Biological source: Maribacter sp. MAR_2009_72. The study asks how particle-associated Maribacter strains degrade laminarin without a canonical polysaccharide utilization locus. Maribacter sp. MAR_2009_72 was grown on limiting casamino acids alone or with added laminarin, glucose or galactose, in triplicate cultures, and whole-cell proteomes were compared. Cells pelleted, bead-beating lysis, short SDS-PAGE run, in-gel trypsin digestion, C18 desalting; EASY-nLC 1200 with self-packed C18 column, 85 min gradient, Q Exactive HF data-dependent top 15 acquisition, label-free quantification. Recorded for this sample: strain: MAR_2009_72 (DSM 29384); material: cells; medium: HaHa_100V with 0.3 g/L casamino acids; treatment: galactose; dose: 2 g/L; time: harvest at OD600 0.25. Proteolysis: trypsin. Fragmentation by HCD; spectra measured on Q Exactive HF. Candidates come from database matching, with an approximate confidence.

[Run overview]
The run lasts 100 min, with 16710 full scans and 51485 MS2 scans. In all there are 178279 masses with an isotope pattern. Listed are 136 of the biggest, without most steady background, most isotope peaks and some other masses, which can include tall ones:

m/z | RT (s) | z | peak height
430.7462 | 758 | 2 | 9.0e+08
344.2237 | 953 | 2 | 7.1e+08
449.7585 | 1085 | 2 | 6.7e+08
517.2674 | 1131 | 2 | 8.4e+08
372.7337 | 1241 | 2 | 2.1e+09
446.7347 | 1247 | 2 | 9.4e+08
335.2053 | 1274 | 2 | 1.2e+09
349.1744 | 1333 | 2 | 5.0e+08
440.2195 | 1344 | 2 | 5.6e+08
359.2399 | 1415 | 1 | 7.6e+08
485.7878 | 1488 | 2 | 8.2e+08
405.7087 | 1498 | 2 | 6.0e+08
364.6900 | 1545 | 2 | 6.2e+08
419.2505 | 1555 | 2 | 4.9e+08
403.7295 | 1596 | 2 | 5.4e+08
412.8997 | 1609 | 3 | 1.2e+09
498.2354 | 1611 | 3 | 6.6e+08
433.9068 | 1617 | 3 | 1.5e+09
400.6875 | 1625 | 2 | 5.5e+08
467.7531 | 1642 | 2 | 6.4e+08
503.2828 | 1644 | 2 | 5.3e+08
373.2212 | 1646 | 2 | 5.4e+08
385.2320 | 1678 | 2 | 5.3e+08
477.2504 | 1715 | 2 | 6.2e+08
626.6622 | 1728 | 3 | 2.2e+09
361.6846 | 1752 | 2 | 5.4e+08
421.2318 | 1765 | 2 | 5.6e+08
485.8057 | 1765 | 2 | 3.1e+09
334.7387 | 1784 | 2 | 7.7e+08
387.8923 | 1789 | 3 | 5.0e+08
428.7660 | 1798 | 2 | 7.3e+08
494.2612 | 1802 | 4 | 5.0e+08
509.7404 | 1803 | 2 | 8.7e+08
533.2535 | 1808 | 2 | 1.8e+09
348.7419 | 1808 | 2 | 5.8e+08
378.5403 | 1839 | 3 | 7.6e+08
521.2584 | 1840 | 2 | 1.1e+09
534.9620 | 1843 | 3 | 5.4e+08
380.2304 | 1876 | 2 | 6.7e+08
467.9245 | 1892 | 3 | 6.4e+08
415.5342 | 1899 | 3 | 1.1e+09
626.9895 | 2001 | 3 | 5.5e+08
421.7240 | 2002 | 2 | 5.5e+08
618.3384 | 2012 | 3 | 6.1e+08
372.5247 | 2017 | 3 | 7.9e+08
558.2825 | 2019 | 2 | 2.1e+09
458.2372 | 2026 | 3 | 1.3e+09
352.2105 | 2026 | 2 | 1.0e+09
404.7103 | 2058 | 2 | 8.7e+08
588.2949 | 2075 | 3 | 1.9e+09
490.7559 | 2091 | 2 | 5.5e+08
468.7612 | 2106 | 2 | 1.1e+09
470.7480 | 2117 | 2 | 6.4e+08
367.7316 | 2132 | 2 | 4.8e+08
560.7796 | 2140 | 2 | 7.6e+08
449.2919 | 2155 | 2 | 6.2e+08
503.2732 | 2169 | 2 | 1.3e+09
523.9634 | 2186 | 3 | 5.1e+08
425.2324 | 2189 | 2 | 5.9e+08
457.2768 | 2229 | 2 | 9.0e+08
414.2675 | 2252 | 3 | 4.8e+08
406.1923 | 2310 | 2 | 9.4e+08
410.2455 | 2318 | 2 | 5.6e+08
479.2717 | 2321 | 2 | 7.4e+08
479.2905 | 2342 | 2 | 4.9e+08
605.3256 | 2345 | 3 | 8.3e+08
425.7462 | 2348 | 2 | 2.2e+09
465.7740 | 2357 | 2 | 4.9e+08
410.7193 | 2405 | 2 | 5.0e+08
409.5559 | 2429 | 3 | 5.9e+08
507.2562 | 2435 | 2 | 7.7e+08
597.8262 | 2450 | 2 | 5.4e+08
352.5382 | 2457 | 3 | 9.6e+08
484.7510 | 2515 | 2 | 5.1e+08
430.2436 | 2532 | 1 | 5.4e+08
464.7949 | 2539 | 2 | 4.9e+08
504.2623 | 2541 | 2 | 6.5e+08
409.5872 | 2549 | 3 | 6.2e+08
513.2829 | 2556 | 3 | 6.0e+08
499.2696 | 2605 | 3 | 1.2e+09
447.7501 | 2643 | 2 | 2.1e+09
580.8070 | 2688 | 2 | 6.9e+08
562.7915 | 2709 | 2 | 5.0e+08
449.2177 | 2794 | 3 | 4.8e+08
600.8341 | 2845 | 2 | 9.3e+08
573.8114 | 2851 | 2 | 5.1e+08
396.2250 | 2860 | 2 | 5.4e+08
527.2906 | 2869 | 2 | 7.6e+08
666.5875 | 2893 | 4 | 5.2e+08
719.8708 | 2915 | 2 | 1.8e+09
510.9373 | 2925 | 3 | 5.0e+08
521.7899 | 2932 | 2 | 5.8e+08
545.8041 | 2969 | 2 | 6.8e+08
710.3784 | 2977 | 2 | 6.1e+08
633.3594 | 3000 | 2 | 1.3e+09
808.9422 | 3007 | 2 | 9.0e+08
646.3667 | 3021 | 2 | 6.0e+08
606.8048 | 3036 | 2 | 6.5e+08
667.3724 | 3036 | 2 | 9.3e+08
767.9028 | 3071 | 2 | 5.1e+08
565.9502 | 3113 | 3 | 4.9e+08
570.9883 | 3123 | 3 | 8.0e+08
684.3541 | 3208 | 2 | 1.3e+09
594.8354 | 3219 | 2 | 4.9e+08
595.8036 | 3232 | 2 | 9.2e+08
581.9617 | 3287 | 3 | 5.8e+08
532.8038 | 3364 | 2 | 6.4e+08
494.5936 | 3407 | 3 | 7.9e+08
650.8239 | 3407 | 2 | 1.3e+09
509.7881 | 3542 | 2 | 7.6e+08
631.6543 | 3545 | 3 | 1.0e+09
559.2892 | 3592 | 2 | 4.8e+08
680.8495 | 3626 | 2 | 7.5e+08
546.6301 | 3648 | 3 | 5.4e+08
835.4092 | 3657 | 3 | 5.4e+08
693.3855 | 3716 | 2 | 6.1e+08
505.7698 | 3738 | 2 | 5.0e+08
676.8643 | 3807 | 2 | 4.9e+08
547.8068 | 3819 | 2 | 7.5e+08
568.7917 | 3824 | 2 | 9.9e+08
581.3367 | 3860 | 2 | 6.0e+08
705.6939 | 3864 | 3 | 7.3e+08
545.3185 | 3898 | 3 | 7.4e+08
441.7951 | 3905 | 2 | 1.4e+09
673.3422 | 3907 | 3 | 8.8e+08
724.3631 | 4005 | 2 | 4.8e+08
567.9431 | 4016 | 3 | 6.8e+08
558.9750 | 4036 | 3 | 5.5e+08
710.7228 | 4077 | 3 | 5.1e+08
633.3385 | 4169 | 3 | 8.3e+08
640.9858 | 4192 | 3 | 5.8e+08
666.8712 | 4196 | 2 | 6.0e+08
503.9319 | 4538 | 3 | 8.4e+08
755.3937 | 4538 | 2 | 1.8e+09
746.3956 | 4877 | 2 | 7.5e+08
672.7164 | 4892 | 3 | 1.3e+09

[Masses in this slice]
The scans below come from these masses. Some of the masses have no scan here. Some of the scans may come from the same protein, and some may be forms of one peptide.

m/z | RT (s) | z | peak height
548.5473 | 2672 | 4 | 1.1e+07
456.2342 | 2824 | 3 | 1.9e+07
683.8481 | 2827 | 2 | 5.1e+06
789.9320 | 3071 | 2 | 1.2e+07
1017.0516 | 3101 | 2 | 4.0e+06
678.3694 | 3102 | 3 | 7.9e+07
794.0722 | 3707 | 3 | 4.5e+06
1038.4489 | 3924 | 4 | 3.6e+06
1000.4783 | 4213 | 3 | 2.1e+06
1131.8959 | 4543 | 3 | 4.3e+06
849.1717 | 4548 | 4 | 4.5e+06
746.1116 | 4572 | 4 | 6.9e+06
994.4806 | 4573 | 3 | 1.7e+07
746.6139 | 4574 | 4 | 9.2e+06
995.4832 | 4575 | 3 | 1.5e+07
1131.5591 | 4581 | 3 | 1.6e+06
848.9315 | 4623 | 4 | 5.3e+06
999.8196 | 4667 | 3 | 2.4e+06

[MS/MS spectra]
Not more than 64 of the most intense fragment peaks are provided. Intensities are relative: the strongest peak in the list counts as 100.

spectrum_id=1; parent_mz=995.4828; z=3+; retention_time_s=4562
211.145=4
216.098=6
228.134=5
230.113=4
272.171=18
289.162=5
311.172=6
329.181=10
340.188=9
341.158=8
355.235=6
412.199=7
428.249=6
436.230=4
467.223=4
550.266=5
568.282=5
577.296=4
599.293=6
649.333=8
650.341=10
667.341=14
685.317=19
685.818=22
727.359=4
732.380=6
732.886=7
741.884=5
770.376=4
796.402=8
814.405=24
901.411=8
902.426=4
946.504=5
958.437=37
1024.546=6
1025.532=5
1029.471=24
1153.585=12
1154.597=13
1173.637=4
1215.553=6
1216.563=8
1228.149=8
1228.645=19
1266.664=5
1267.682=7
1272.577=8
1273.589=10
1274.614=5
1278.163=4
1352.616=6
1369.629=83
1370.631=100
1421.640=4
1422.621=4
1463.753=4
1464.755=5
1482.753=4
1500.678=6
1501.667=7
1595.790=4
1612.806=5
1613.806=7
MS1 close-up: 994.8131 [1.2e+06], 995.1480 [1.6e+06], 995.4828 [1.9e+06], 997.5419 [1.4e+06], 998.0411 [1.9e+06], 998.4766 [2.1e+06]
Possible identities:
#1 IDHTTVFPLELNTMPGWAGSSQYFNR via the M+3 peak, 0.70
#2 IDHTTVFPLELN(deam)TMPGWAGSSQYFNR via the M+2 peak, 0.25
Identified fragments (first sequence): int PL = 211.145, int NT = 216.098, int LN = 228.134, y2 = 289.162, int LNT-H2O = 311.172, int LNT = 329.181, int PLE = 340.188, int PGW = 341.158, int PGWA = 412.199, y3 = 436.230, b4 = 467.223, b5-H2O = 550.266, b10++ = 577.296, y4 = 599.293, b6-H2O = 649.333, b6-H2O isotope = 650.341, b6 = 667.341, y12++ = 685.317, y12++ isotope = 685.818, y5 = 727.359, b13-H2O++ = 732.380, b13-H2O++ isotope = 732.886, b7-H2O = 796.402, b7 = 814.405, y7 = 901.411, y8 = 958.437, b9 = 1024.546, y9 = 1029.471, b10 = 1153.585, b10 isotope = 1154.597, y10 = 1215.553, y10 isotope = 1216.563, b11 = 1266.664, y11 = 1272.577, b23++ = 1273.589, y12-NH3 = 1352.616, y12 = 1369.629, y12 isotope = 1370.631, b13-H2O = 1463.753, b13-NH3 = 1464.755, y13 = 1500.678, b14-NH3 = 1595.790, b14 = 1612.806, b14 isotope = 1613.806

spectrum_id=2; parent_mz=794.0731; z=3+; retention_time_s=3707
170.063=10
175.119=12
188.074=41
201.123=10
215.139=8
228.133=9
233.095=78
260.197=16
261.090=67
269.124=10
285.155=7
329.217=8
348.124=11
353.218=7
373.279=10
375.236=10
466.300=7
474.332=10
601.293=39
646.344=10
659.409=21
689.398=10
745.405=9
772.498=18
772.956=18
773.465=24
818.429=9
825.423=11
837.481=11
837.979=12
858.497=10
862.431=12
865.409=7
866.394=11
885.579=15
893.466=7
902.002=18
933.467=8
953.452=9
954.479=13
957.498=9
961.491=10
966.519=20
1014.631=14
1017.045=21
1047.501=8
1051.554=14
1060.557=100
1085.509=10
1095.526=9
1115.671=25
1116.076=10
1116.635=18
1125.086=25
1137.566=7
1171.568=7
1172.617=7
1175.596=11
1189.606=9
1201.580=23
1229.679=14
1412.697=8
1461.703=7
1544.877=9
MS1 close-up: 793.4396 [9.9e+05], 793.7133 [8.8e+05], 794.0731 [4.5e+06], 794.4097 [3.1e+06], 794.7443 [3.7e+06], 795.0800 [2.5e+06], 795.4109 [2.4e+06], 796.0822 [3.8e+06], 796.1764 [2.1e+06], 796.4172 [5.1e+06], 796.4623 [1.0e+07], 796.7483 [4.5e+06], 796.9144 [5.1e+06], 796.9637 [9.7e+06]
Possible identities:
#1 MESTEEEGPFKTEIINATLIK, 0.99
Identified fragments: int TL = 215.139, int IN = 228.133, a2 = 233.095, y2 = 260.197, b2 = 261.090, b3 = 348.124, y3 = 373.279, y4 = 474.332, y6 = 659.409, y7 = 772.498, y14++ = 772.956, y14++ isotope = 773.465, y15++ = 837.481, y15++ isotope = 837.979, y8 = 885.579, y16++ = 902.002, y17++ = 966.519, y9 = 1014.631, y18++ = 1017.045, y19-H2O++ = 1051.554, y19++ = 1060.557, y10 = 1115.671, y20-H2O++ = 1116.076, y20++ = 1125.086

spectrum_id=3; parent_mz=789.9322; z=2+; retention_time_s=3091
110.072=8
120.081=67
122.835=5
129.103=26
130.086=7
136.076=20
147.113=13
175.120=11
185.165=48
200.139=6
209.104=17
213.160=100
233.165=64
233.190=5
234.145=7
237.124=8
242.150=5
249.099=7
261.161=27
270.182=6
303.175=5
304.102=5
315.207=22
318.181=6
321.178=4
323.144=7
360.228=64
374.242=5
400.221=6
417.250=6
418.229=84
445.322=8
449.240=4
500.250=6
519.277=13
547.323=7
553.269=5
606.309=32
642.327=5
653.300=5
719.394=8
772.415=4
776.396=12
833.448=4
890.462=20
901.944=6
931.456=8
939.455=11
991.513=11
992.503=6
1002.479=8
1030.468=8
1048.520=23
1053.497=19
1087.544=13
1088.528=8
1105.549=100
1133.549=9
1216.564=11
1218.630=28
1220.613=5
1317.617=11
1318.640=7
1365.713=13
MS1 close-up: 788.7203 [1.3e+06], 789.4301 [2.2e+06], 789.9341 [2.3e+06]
Possible identities:
#1 VLFIGGTGNISTPSSK via the M+1 peak, 0.99
Identified fragments: imm(F) = 120.081, y1-H2O = 129.103, y1-NH3 = 130.086, y1 = 147.113, a2 = 185.165, b2 = 213.160, int LF-CO = 233.165, y2 = 234.145, int LF = 261.161, int FIG = 318.181, y3 = 321.178, b3 = 360.228, int LFI = 374.242, y4-H2O = 400.221, y4 = 418.229, y5 = 519.277, y6 = 606.309, y7 = 719.394, y8 = 833.448, y9 = 890.462, y10 = 991.513, y11 = 1048.520, y12-H2O = 1087.544, y12-NH3 = 1088.528, y12 = 1105.549, y13 = 1218.630, y14 = 1365.713

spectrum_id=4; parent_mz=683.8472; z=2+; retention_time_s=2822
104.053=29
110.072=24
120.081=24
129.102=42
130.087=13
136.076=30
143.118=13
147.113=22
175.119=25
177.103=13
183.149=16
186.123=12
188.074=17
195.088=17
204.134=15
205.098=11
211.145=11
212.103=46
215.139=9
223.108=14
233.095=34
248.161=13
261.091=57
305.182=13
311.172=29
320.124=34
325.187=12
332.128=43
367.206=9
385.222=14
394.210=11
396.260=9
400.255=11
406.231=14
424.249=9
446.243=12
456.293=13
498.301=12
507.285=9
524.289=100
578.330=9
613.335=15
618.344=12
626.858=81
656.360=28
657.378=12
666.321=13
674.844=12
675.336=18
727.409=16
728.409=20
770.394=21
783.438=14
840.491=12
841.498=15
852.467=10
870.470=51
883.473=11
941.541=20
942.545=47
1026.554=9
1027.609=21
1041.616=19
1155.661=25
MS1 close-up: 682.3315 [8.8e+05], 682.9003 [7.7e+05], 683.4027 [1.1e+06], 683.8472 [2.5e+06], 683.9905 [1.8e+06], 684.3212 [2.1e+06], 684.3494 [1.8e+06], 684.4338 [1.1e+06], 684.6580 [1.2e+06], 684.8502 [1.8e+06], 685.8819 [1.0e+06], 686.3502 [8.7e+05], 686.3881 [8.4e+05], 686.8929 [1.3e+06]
Possible identities:
#1 GFDFLNGPSTRR, 0.90
Identified fragments: imm(F) = 120.081, y1 = 175.119, a2 = 177.103, b2 = 205.098, b3 = 320.124, y7++ = 394.210, y9++ = 524.289, precursor-H2O++ = 674.844, precursor-NH3++ = 675.336, y7-NH3 = 770.394, y8-NH3 = 883.473
Likely also present: MEAVSYDNNGVSGLDLHTK/3 at m/z 683.99, with y1 = 147.113, y2 = 248.161, b2 = 261.091, b3 = 332.128, y3 = 385.222, y4 = 498.301, y5 = 613.335, y7 = 783.438, y8 = 870.470, y10 = 1026.554

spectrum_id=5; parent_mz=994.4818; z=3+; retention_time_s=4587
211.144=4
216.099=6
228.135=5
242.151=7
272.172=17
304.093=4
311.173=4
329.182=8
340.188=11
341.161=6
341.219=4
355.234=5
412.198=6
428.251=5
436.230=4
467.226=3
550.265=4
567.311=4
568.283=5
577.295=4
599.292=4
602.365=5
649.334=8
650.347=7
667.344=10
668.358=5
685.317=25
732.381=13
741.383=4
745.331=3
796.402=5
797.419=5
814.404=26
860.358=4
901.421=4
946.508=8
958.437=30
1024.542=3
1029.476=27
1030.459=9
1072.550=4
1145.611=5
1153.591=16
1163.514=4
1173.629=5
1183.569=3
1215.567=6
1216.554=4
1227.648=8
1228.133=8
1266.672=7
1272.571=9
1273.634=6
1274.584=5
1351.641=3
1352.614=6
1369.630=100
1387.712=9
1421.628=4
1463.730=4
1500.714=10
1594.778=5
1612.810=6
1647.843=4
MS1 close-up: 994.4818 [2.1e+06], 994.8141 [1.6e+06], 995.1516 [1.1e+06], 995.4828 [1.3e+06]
Possible identities:
#1 IDHTTVFPLELNTMPGWAGSSQYFNR, 0.99
Identified fragments: int PL = 211.144, int NT = 216.099, int LN = 228.135, int LNT-H2O = 311.173, int LNT = 329.182, int PLE = 340.188, int PGW = 341.161, int PGWA = 412.198, y3 = 436.230, b4 = 467.226, b5-H2O = 550.265, int PLELN = 567.311, b5 = 568.283, b10++ = 577.295, y4 = 599.292, b6-H2O = 649.334, b6 = 667.344, int PLELNT = 668.358, y12++ = 685.317, b13-H2O++ = 732.381, b13++ = 741.383, b7-H2O = 796.402, b7 = 814.404, y7 = 901.421, y8 = 958.437, b9 = 1024.542, y9 = 1029.476, b10 = 1153.591, b22-NH3++ = 1183.569, y10 = 1215.567, b11 = 1266.672, y11 = 1272.571, y12-H2O = 1351.641, y12-NH3 = 1352.614, y12 = 1369.630, b13-H2O = 1463.730, b14-H2O = 1594.778, b14 = 1612.810

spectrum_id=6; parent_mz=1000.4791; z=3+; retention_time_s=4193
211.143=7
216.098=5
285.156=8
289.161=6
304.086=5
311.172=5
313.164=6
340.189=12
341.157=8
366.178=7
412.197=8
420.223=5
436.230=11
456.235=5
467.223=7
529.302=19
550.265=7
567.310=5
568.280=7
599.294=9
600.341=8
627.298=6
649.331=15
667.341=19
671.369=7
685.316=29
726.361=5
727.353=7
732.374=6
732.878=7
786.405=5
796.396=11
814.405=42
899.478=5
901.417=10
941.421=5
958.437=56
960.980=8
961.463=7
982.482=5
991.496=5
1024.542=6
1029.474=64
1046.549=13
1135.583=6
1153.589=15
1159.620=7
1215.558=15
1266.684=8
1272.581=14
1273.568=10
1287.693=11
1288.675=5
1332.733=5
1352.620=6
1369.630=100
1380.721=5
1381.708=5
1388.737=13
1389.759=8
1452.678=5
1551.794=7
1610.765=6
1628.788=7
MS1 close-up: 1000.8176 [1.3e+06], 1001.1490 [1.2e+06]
Possible identities:
#1 IDHTTVFPLELNTM(ox)PGWAGSSQYFNR via the M+2 peak, 0.95
Identified fragments: int PL = 211.143, int NT = 216.098, y2 = 289.161, int PLE = 340.189, b3 = 366.178, int PGWA = 412.197, y3 = 436.230, b8++ = 456.235, b4 = 467.223, b5-H2O = 550.265, int PLELN = 567.310, b5 = 568.280, y4 = 599.294, b6-H2O = 649.331, b6 = 667.341, y12++ = 685.316, y5 = 727.353, b13-H2O++ = 732.374, b13-NH3++ = 732.878, b7-H2O = 796.396, b7 = 814.405, y7 = 901.417, y8-NH3 = 941.421, y8 = 958.437, b9 = 1024.542, y9 = 1029.474, b10-H2O = 1135.583, b10 = 1153.589, y10 = 1215.558, b11 = 1266.684, y11 = 1272.581, y12 = 1369.630, b12 = 1380.721, b14 = 1628.788

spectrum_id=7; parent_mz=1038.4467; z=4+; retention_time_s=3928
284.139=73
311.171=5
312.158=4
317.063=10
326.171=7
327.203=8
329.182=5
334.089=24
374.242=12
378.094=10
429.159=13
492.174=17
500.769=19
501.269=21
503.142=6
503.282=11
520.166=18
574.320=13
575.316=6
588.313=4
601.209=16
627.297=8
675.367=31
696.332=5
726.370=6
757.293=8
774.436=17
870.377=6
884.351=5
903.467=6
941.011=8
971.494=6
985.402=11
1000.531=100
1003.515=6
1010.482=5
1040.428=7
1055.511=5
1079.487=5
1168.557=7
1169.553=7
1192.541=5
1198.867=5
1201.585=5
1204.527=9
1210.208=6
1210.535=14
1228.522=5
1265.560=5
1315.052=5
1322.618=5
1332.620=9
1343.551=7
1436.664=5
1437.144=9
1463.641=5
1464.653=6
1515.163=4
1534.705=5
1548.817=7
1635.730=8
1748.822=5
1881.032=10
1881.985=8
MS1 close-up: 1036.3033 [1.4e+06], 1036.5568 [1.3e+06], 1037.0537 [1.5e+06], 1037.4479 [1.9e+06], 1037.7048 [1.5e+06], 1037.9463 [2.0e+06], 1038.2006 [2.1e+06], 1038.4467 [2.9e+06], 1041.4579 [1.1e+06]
Possible identities: unassigned

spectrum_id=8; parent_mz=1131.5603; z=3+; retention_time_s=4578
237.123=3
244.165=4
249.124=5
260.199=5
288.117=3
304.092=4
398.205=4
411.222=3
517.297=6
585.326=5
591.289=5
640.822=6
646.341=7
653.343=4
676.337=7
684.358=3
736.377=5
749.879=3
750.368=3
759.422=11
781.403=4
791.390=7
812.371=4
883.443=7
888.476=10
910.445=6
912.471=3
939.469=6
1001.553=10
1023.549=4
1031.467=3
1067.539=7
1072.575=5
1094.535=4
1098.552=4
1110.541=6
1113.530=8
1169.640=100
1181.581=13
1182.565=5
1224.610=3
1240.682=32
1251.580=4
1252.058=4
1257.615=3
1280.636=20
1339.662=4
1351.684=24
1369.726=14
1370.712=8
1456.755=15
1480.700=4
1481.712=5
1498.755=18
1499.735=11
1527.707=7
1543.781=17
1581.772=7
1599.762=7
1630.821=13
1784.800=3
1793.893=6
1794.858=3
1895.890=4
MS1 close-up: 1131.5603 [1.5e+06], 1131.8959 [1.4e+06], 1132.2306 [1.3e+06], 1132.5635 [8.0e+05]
Possible identities:
#1 GIAQVFADHGANVAFTYSSSEAPALELEQELK, 0.99
Identified fragments: int FT = 249.124, y2 = 260.199, int SEA = 288.117, int PALE = 411.222, y4 = 517.297, y10++ = 585.326, b12++ = 591.289, b13++ = 640.822, y5 = 646.341, b14++ = 676.337, b15++ = 749.879, y6 = 759.422, b16-H2O++ = 791.390, y7 = 888.476, b9 = 939.469, y8 = 1001.553, b11 = 1067.539, y9 = 1072.575, y10 = 1169.640, b12 = 1181.581, y11 = 1240.682, b13 = 1280.636, b14 = 1351.684, y12 = 1369.726, y13 = 1456.755, b15-NH3 = 1481.712, b15 = 1498.755, y14 = 1543.781, b16-H2O = 1581.772, b16 = 1599.762, y15 = 1630.821, y16 = 1793.893

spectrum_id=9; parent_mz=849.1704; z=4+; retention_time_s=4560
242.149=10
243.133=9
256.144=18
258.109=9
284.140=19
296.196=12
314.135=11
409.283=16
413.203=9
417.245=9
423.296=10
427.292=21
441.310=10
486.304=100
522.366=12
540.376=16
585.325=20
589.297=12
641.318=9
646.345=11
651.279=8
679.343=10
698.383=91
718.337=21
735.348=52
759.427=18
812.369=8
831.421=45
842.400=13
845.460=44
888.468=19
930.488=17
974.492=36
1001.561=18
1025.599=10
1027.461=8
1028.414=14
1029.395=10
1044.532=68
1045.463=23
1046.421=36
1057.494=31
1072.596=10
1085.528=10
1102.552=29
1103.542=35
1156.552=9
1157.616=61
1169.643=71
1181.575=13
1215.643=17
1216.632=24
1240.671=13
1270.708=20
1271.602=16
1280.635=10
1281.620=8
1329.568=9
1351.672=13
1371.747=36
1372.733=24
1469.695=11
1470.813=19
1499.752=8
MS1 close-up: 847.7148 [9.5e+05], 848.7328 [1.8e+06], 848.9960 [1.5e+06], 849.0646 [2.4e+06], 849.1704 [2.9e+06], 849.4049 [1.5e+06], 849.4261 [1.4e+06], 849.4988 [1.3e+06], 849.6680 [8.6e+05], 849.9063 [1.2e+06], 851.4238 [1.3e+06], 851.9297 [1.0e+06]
Possible identities:
#1 GIAQVFADHGANVAFTYSSSEAPALELEQELK via the M+1 peak, 0.85
#2 something unlisted, 0.15
Identified fragments: b3 = 242.149, y10++ = 585.325, y5 = 646.345, y6 = 759.427, y7 = 888.468, y8 = 1001.561, y9 = 1072.596, y10 = 1169.643, b12 = 1181.575, y11 = 1240.671, b13 = 1280.635, b14 = 1351.672

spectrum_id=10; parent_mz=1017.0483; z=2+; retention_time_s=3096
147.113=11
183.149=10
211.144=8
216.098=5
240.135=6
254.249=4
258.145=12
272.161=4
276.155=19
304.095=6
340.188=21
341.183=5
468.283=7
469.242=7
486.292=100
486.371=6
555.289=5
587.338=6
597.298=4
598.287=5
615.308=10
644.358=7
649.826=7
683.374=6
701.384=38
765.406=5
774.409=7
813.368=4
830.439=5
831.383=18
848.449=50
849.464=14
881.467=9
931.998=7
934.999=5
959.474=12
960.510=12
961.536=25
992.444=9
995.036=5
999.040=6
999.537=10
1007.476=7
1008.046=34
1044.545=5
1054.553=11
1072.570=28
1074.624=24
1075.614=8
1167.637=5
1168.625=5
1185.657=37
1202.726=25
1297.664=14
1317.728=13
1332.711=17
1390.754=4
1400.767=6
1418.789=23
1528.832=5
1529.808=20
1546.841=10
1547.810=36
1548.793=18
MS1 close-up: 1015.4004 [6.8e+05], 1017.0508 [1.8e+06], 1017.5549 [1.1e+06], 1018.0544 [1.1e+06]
Possible identities:
#1 LGTSQQTDKLIFGGTPLEK, 0.99
Identified fragments: y1 = 147.113, int PL-CO = 183.149, int PL = 211.144, int SQ = 216.098, y2-H2O = 258.145, b3 = 272.161, y2 = 276.155, int PLE = 340.188, b4-H2O = 341.183, y4-H2O = 468.283, b5-H2O = 469.242, y4 = 486.292, y5 = 587.338, b6-H2O = 597.298, b6-NH3 = 598.287, b6 = 615.308, y6 = 644.358, y7-H2O = 683.374, y7 = 701.384, b15-H2O++ = 765.406, b15++ = 774.409, b8-H2O = 813.368, y8-H2O = 830.439, b8 = 831.383, y8 = 848.449, y16++ = 881.467, y17++ = 931.998, b18-H2O++ = 934.999, b9 = 959.474, y18++ = 960.510, y9 = 961.536, precursor-H2O++ = 1008.046, b10-H2O = 1054.553, b10 = 1072.570, y10 = 1074.624, b11-H2O = 1167.637, b11-NH3 = 1168.625, b11 = 1185.657, y11 = 1202.726, y12 = 1317.728, b12 = 1332.711, y13-H2O = 1400.767, y13 = 1418.789, y14-H2O = 1528.832, b15-H2O = 1529.808, y14 = 1546.841, b15 = 1547.810

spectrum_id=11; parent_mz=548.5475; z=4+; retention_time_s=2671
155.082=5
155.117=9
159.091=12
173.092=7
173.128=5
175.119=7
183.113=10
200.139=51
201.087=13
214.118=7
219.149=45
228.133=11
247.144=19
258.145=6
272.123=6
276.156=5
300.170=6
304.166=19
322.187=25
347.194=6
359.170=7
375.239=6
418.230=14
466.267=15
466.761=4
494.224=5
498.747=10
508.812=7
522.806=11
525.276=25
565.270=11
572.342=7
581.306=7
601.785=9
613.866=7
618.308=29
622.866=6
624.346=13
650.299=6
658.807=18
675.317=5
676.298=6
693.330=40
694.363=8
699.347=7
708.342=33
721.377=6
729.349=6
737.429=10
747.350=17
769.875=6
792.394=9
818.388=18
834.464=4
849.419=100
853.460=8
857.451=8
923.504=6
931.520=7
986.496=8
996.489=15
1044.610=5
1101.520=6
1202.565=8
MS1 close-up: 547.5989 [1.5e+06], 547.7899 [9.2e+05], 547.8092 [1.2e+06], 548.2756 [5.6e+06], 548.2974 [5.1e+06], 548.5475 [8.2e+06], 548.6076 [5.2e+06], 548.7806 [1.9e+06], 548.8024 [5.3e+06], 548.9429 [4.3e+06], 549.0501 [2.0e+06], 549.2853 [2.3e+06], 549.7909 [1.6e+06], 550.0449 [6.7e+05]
Possible identities:
#1 KSYDKPVLIVTQAEAEAAEK via the M+1 peak, 0.98
Identified fragments: y2-H2O = 258.145, int AEA = 272.123, y2 = 276.156, y3 = 347.194, y4 = 418.230, b8++ = 466.267, b4 = 494.224, b9++ = 522.806, y11-NH3++ = 565.270, b10++ = 572.342, b11-H2O++ = 613.866, y6 = 618.308, b11++ = 622.866, y7-H2O = 729.349, y7 = 747.350, y8 = 818.388, b8 = 931.520, b9 = 1044.610

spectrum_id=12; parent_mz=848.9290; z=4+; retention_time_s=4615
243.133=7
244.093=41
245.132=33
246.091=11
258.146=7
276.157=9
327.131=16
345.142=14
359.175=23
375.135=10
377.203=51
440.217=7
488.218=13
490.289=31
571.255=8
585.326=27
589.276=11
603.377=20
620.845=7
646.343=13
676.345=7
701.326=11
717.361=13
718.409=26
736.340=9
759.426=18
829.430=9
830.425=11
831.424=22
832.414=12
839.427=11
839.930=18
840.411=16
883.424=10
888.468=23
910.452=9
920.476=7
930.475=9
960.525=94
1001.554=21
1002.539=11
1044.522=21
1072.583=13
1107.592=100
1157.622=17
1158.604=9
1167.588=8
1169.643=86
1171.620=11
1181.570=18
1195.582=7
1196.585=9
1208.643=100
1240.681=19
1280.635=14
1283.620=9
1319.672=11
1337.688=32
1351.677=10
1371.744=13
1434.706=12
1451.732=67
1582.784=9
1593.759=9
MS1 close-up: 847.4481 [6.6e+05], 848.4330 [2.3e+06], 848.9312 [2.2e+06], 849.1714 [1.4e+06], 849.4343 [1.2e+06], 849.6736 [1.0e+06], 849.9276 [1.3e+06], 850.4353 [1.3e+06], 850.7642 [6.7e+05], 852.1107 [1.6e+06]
Same neutral mass as scan 8, in a different charge state. Shared peaks include that scan's y5, y6, y7, y8, y9, y10, y10++ and y11.
Possible identities:
#1 GIAQVFADHGANVAFTYSSSEAPALELEQELK, 0.90
Identified fragments: y10++ = 585.326, y11++ = 620.845, y5 = 646.343, b14++ = 676.345, y6 = 759.426, y7 = 888.468, y8 = 1001.554, y9 = 1072.583, y10 = 1169.643, b12 = 1181.570, y11 = 1240.681, b13 = 1280.635, b14 = 1351.677, b16-NH3 = 1582.784

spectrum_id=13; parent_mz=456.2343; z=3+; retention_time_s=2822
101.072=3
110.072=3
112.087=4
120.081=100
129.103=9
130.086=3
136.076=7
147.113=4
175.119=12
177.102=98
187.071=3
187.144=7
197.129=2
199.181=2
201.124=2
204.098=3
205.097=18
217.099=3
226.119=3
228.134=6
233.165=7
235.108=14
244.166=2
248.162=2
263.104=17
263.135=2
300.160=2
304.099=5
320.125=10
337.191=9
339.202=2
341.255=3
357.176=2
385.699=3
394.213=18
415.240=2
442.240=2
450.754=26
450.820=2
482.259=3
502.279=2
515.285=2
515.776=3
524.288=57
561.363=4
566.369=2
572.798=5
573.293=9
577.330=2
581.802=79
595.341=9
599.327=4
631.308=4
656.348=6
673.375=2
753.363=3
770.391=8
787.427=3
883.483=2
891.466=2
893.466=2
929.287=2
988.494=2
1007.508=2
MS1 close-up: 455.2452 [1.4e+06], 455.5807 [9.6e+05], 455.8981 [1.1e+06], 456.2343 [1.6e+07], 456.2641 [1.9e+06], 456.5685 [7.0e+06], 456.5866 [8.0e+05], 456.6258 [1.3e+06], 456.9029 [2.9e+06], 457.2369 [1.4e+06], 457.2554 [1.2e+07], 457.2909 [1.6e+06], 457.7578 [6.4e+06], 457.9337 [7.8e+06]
The same neutral mass as scan 4, at another charge and at about the same time. Recurring here: scan 4's b2, b3, y1, y7++ and y9++.
Possible identities:
#1 GFDFLNGPSTRR, 0.99
Identified fragments: imm(R-NH3) = 112.087, imm(F) = 120.081, y1 = 175.119, a2 = 177.102, b2 = 205.097, int LN = 228.134, int FD-CO = 235.108, int FD = 263.104, b3 = 320.125, y6++ = 337.191, y7-NH3++ = 385.699, y7++ = 394.213, y3-NH3 = 415.240, y8-NH3++ = 442.240, y8++ = 450.754, y4-NH3 = 502.279, y9-H2O++ = 515.285, y9-NH3++ = 515.776, y9++ = 524.288, y10-H2O++ = 572.798, y10-NH3++ = 573.293, y10++ = 581.802, y5-NH3 = 599.327, y6-NH3 = 656.348, y6 = 673.375, y7-NH3 = 770.391, y8-NH3 = 883.483

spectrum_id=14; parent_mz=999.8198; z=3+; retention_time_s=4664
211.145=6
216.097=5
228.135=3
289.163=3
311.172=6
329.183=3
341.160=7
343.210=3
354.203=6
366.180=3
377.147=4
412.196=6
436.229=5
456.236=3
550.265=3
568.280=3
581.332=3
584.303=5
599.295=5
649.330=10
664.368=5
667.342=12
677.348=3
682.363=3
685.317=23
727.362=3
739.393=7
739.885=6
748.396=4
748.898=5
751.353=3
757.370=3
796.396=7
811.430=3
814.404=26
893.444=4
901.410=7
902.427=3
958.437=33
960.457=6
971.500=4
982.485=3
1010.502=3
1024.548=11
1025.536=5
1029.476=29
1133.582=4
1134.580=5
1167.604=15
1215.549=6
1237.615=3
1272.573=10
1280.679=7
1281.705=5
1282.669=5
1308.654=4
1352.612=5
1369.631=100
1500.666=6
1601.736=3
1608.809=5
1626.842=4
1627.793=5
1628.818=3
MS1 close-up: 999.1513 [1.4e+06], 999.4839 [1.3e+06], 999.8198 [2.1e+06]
Against scan 5, this peptide measures about 16.01 Da heavier. The peaks in common include that scan's y4, y7, y8, y9, y10, y11, y12 and y12++. Moved by the same mass: that scan's b14 to 1628.818.
Possible identities:
#1 IDHTTVFPLELNTM(ox)PGWAGSSQYFNR, 0.90
Identified fragments: int PL = 211.145, int NT = 216.097, int LN = 228.135, y2 = 289.163, int LNT-H2O = 311.172, int LNT = 329.183, int PGW = 341.160, b3 = 366.180, int PGWA = 412.196, y3 = 436.229, b8++ = 456.236, b5-H2O = 550.265, b5 = 568.280, y4 = 599.295, b6-H2O = 649.330, b6 = 667.342, y12++ = 685.317, y5 = 727.362, b7-H2O = 796.396, b7 = 814.404, b8-H2O = 893.444, y7 = 901.410, y8 = 958.437, b9 = 1024.548, y9 = 1029.476, y10 = 1215.549, y11 = 1272.573, y12-NH3 = 1352.612, y12 = 1369.631, b14 = 1628.818

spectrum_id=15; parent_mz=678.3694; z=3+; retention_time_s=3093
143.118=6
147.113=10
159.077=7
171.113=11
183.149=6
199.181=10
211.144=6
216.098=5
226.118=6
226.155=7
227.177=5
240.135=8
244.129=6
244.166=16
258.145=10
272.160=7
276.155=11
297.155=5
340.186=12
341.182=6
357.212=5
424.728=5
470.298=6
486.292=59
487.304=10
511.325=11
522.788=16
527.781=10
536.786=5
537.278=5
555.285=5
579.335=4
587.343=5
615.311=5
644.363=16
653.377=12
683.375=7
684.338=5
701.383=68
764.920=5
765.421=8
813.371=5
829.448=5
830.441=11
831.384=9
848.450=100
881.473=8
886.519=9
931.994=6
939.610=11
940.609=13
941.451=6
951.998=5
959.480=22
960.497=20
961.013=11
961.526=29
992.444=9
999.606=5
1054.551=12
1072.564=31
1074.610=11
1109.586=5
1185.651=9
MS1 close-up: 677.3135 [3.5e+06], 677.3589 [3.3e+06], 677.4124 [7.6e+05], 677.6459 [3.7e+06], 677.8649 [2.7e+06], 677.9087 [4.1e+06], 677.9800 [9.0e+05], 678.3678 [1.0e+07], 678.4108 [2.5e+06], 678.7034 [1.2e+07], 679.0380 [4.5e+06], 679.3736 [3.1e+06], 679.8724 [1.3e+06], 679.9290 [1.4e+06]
The same neutral mass as scan 10, in a different charge state and at about the same time. Recurring here: that scan's y6, y7, y8, y9, y10, y16++, y17++ and y18++.
Possible identities:
#1 LGTSQQTDKLIFGGTPLEK, 0.99
Identified fragments: a2 = 143.118, y1 = 147.113, int GT = 159.077, b2 = 171.113, int PL-CO = 183.149, int LI-CO = 199.181, int PL = 211.144, int SQ = 216.098, int LI = 227.177, int DK = 244.129, a3 = 244.166, y2-H2O = 258.145, b3 = 272.160, y2 = 276.155, int PLE = 340.186, b4-H2O = 341.182, int DKL = 357.212, y8++ = 424.728, int DKLI = 470.298, y4 = 486.292, b10-H2O++ = 527.781, b10++ = 536.786, y5 = 587.343, b6 = 615.311, y6 = 644.363, y7-H2O = 683.375, y7 = 701.383, y14-H2O++ = 764.920, y14-NH3++ = 765.421, b8-H2O = 813.371, y15-NH3++ = 829.448, y8-H2O = 830.441, b8 = 831.384, y8 = 848.450, y16++ = 881.473, y17++ = 931.994, y18-NH3++ = 951.998, b9 = 959.480, y18++ = 960.497, y9 = 961.526, b10-H2O = 1054.551, b10 = 1072.564, y10 = 1074.610, b11 = 1185.651

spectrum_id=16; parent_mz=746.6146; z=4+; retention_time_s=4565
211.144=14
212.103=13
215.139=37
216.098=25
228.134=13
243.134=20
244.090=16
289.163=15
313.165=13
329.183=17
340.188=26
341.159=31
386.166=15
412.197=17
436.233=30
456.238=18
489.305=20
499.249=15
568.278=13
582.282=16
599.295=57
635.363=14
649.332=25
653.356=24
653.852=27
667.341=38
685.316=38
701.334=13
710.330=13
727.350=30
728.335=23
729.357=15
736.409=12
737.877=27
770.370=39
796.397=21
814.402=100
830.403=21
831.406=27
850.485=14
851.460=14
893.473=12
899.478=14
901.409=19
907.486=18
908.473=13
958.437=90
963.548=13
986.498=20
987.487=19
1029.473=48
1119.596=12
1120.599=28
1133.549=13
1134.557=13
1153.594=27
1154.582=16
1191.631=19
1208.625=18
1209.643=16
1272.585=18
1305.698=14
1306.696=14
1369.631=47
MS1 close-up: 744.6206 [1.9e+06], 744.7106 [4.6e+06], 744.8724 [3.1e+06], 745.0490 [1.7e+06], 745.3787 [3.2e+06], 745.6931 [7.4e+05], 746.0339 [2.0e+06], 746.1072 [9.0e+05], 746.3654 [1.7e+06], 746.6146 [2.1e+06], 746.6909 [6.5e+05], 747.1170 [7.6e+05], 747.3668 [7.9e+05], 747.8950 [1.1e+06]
Possible identities:
#1 IDHTTVFPLELNTMPGWAGSSQYFNR via the M+2 peak, 0.95
Identified fragments: int PL = 211.144, int LE-CO = 215.139, int NT = 216.098, int LN = 228.134, int LE = 243.134, y2 = 289.163, int LNT = 329.183, int PLE = 340.188, int PGW = 341.159, int PGWA = 412.197, y3 = 436.233, b8++ = 456.238, b5 = 568.278, y4 = 599.295, b6-H2O = 649.332, b6 = 667.341, y12++ = 685.316, y5-NH3 = 710.330, y5 = 727.350, b7-H2O = 796.397, b7 = 814.402, y7 = 901.409, y8 = 958.437, y9 = 1029.473, b10 = 1153.594, y11 = 1272.585, y12 = 1369.631

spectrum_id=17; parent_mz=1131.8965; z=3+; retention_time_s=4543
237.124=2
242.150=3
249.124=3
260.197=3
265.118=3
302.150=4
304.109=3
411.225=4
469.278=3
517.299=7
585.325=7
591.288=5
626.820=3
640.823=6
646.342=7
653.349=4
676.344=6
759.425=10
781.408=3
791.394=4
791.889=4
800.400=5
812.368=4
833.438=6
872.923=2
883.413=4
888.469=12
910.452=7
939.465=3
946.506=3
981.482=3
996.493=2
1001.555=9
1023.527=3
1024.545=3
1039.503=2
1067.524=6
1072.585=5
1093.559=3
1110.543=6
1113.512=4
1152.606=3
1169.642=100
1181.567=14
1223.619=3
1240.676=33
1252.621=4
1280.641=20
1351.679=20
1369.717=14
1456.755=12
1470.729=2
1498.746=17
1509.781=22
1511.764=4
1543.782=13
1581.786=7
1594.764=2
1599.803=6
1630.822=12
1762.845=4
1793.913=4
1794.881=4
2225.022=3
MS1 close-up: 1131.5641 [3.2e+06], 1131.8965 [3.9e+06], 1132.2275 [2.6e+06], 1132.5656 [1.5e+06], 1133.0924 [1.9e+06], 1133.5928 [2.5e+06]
Possible identities:
#1 GIAQVFADHGANVAFTYSSSEAPALELEQELK via the M+1 peak, 0.99
Identified fragments: int TY-CO = 237.124, b3 = 242.150, int FT = 249.124, y2 = 260.197, int TY = 265.118, int PALE = 411.225, b5 = 469.278, y4 = 517.299, y10++ = 585.325, b12++ = 591.288, b13++ = 640.823, y5 = 646.342, int PALELE = 653.349, b14++ = 676.344, y6 = 759.425, b16-H2O++ = 791.394, b16-NH3++ = 791.889, b16++ = 800.400, b17-H2O++ = 872.923, y7 = 888.469, b9 = 939.465, b10 = 996.493, y8 = 1001.555, b11 = 1067.524, y9 = 1072.585, y10-NH3 = 1152.606, y10 = 1169.642, b12 = 1181.567, y11 = 1240.676, b13 = 1280.641, b14 = 1351.679, y12 = 1369.717, y13 = 1456.755, b15 = 1498.746, y14 = 1543.782, b16-H2O = 1581.786, b16 = 1599.803, y15 = 1630.822, b17 = 1762.845

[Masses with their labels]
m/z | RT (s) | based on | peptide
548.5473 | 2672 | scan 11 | KSYDKPVLIVTQAEAEAAEK via the M+1 peak
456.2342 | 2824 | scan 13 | GFDFLNGPSTRR
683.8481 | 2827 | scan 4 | GFDFLNGPSTRR
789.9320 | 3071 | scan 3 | VLFIGGTGNISTPSSK via the M+1 peak
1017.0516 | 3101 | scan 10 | LGTSQQTDKLIFGGTPLEK
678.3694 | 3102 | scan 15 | LGTSQQTDKLIFGGTPLEK
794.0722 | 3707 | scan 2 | MESTEEEGPFKTEIINATLIK
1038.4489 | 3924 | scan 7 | unknown
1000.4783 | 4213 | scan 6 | IDHTTVFPLELNTM(ox)PGWAGSSQYFNR via the M+2 peak
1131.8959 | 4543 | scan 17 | GIAQVFADHGANVAFTYSSSEAPALELEQELK via the M+1 peak
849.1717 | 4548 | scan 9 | GIAQVFADHGANVAFTYSSSEAPALELEQELK via the M+1 peak
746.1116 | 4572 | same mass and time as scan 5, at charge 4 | IDHTTVFPLELNTMPGWAGSSQYFNR
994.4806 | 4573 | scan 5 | IDHTTVFPLELNTMPGWAGSSQYFNR
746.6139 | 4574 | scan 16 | IDHTTVFPLELNTMPGWAGSSQYFNR via the M+2 peak
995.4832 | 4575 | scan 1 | IDHTTVFPLELNTMPGWAGSSQYFNR via the M+3 peak (uncertain)
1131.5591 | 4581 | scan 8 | GIAQVFADHGANVAFTYSSSEAPALELEQELK
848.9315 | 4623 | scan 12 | GIAQVFADHGANVAFTYSSSEAPALELEQELK
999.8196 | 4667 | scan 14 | IDHTTVFPLELNTM(ox)PGWAGSSQYFNR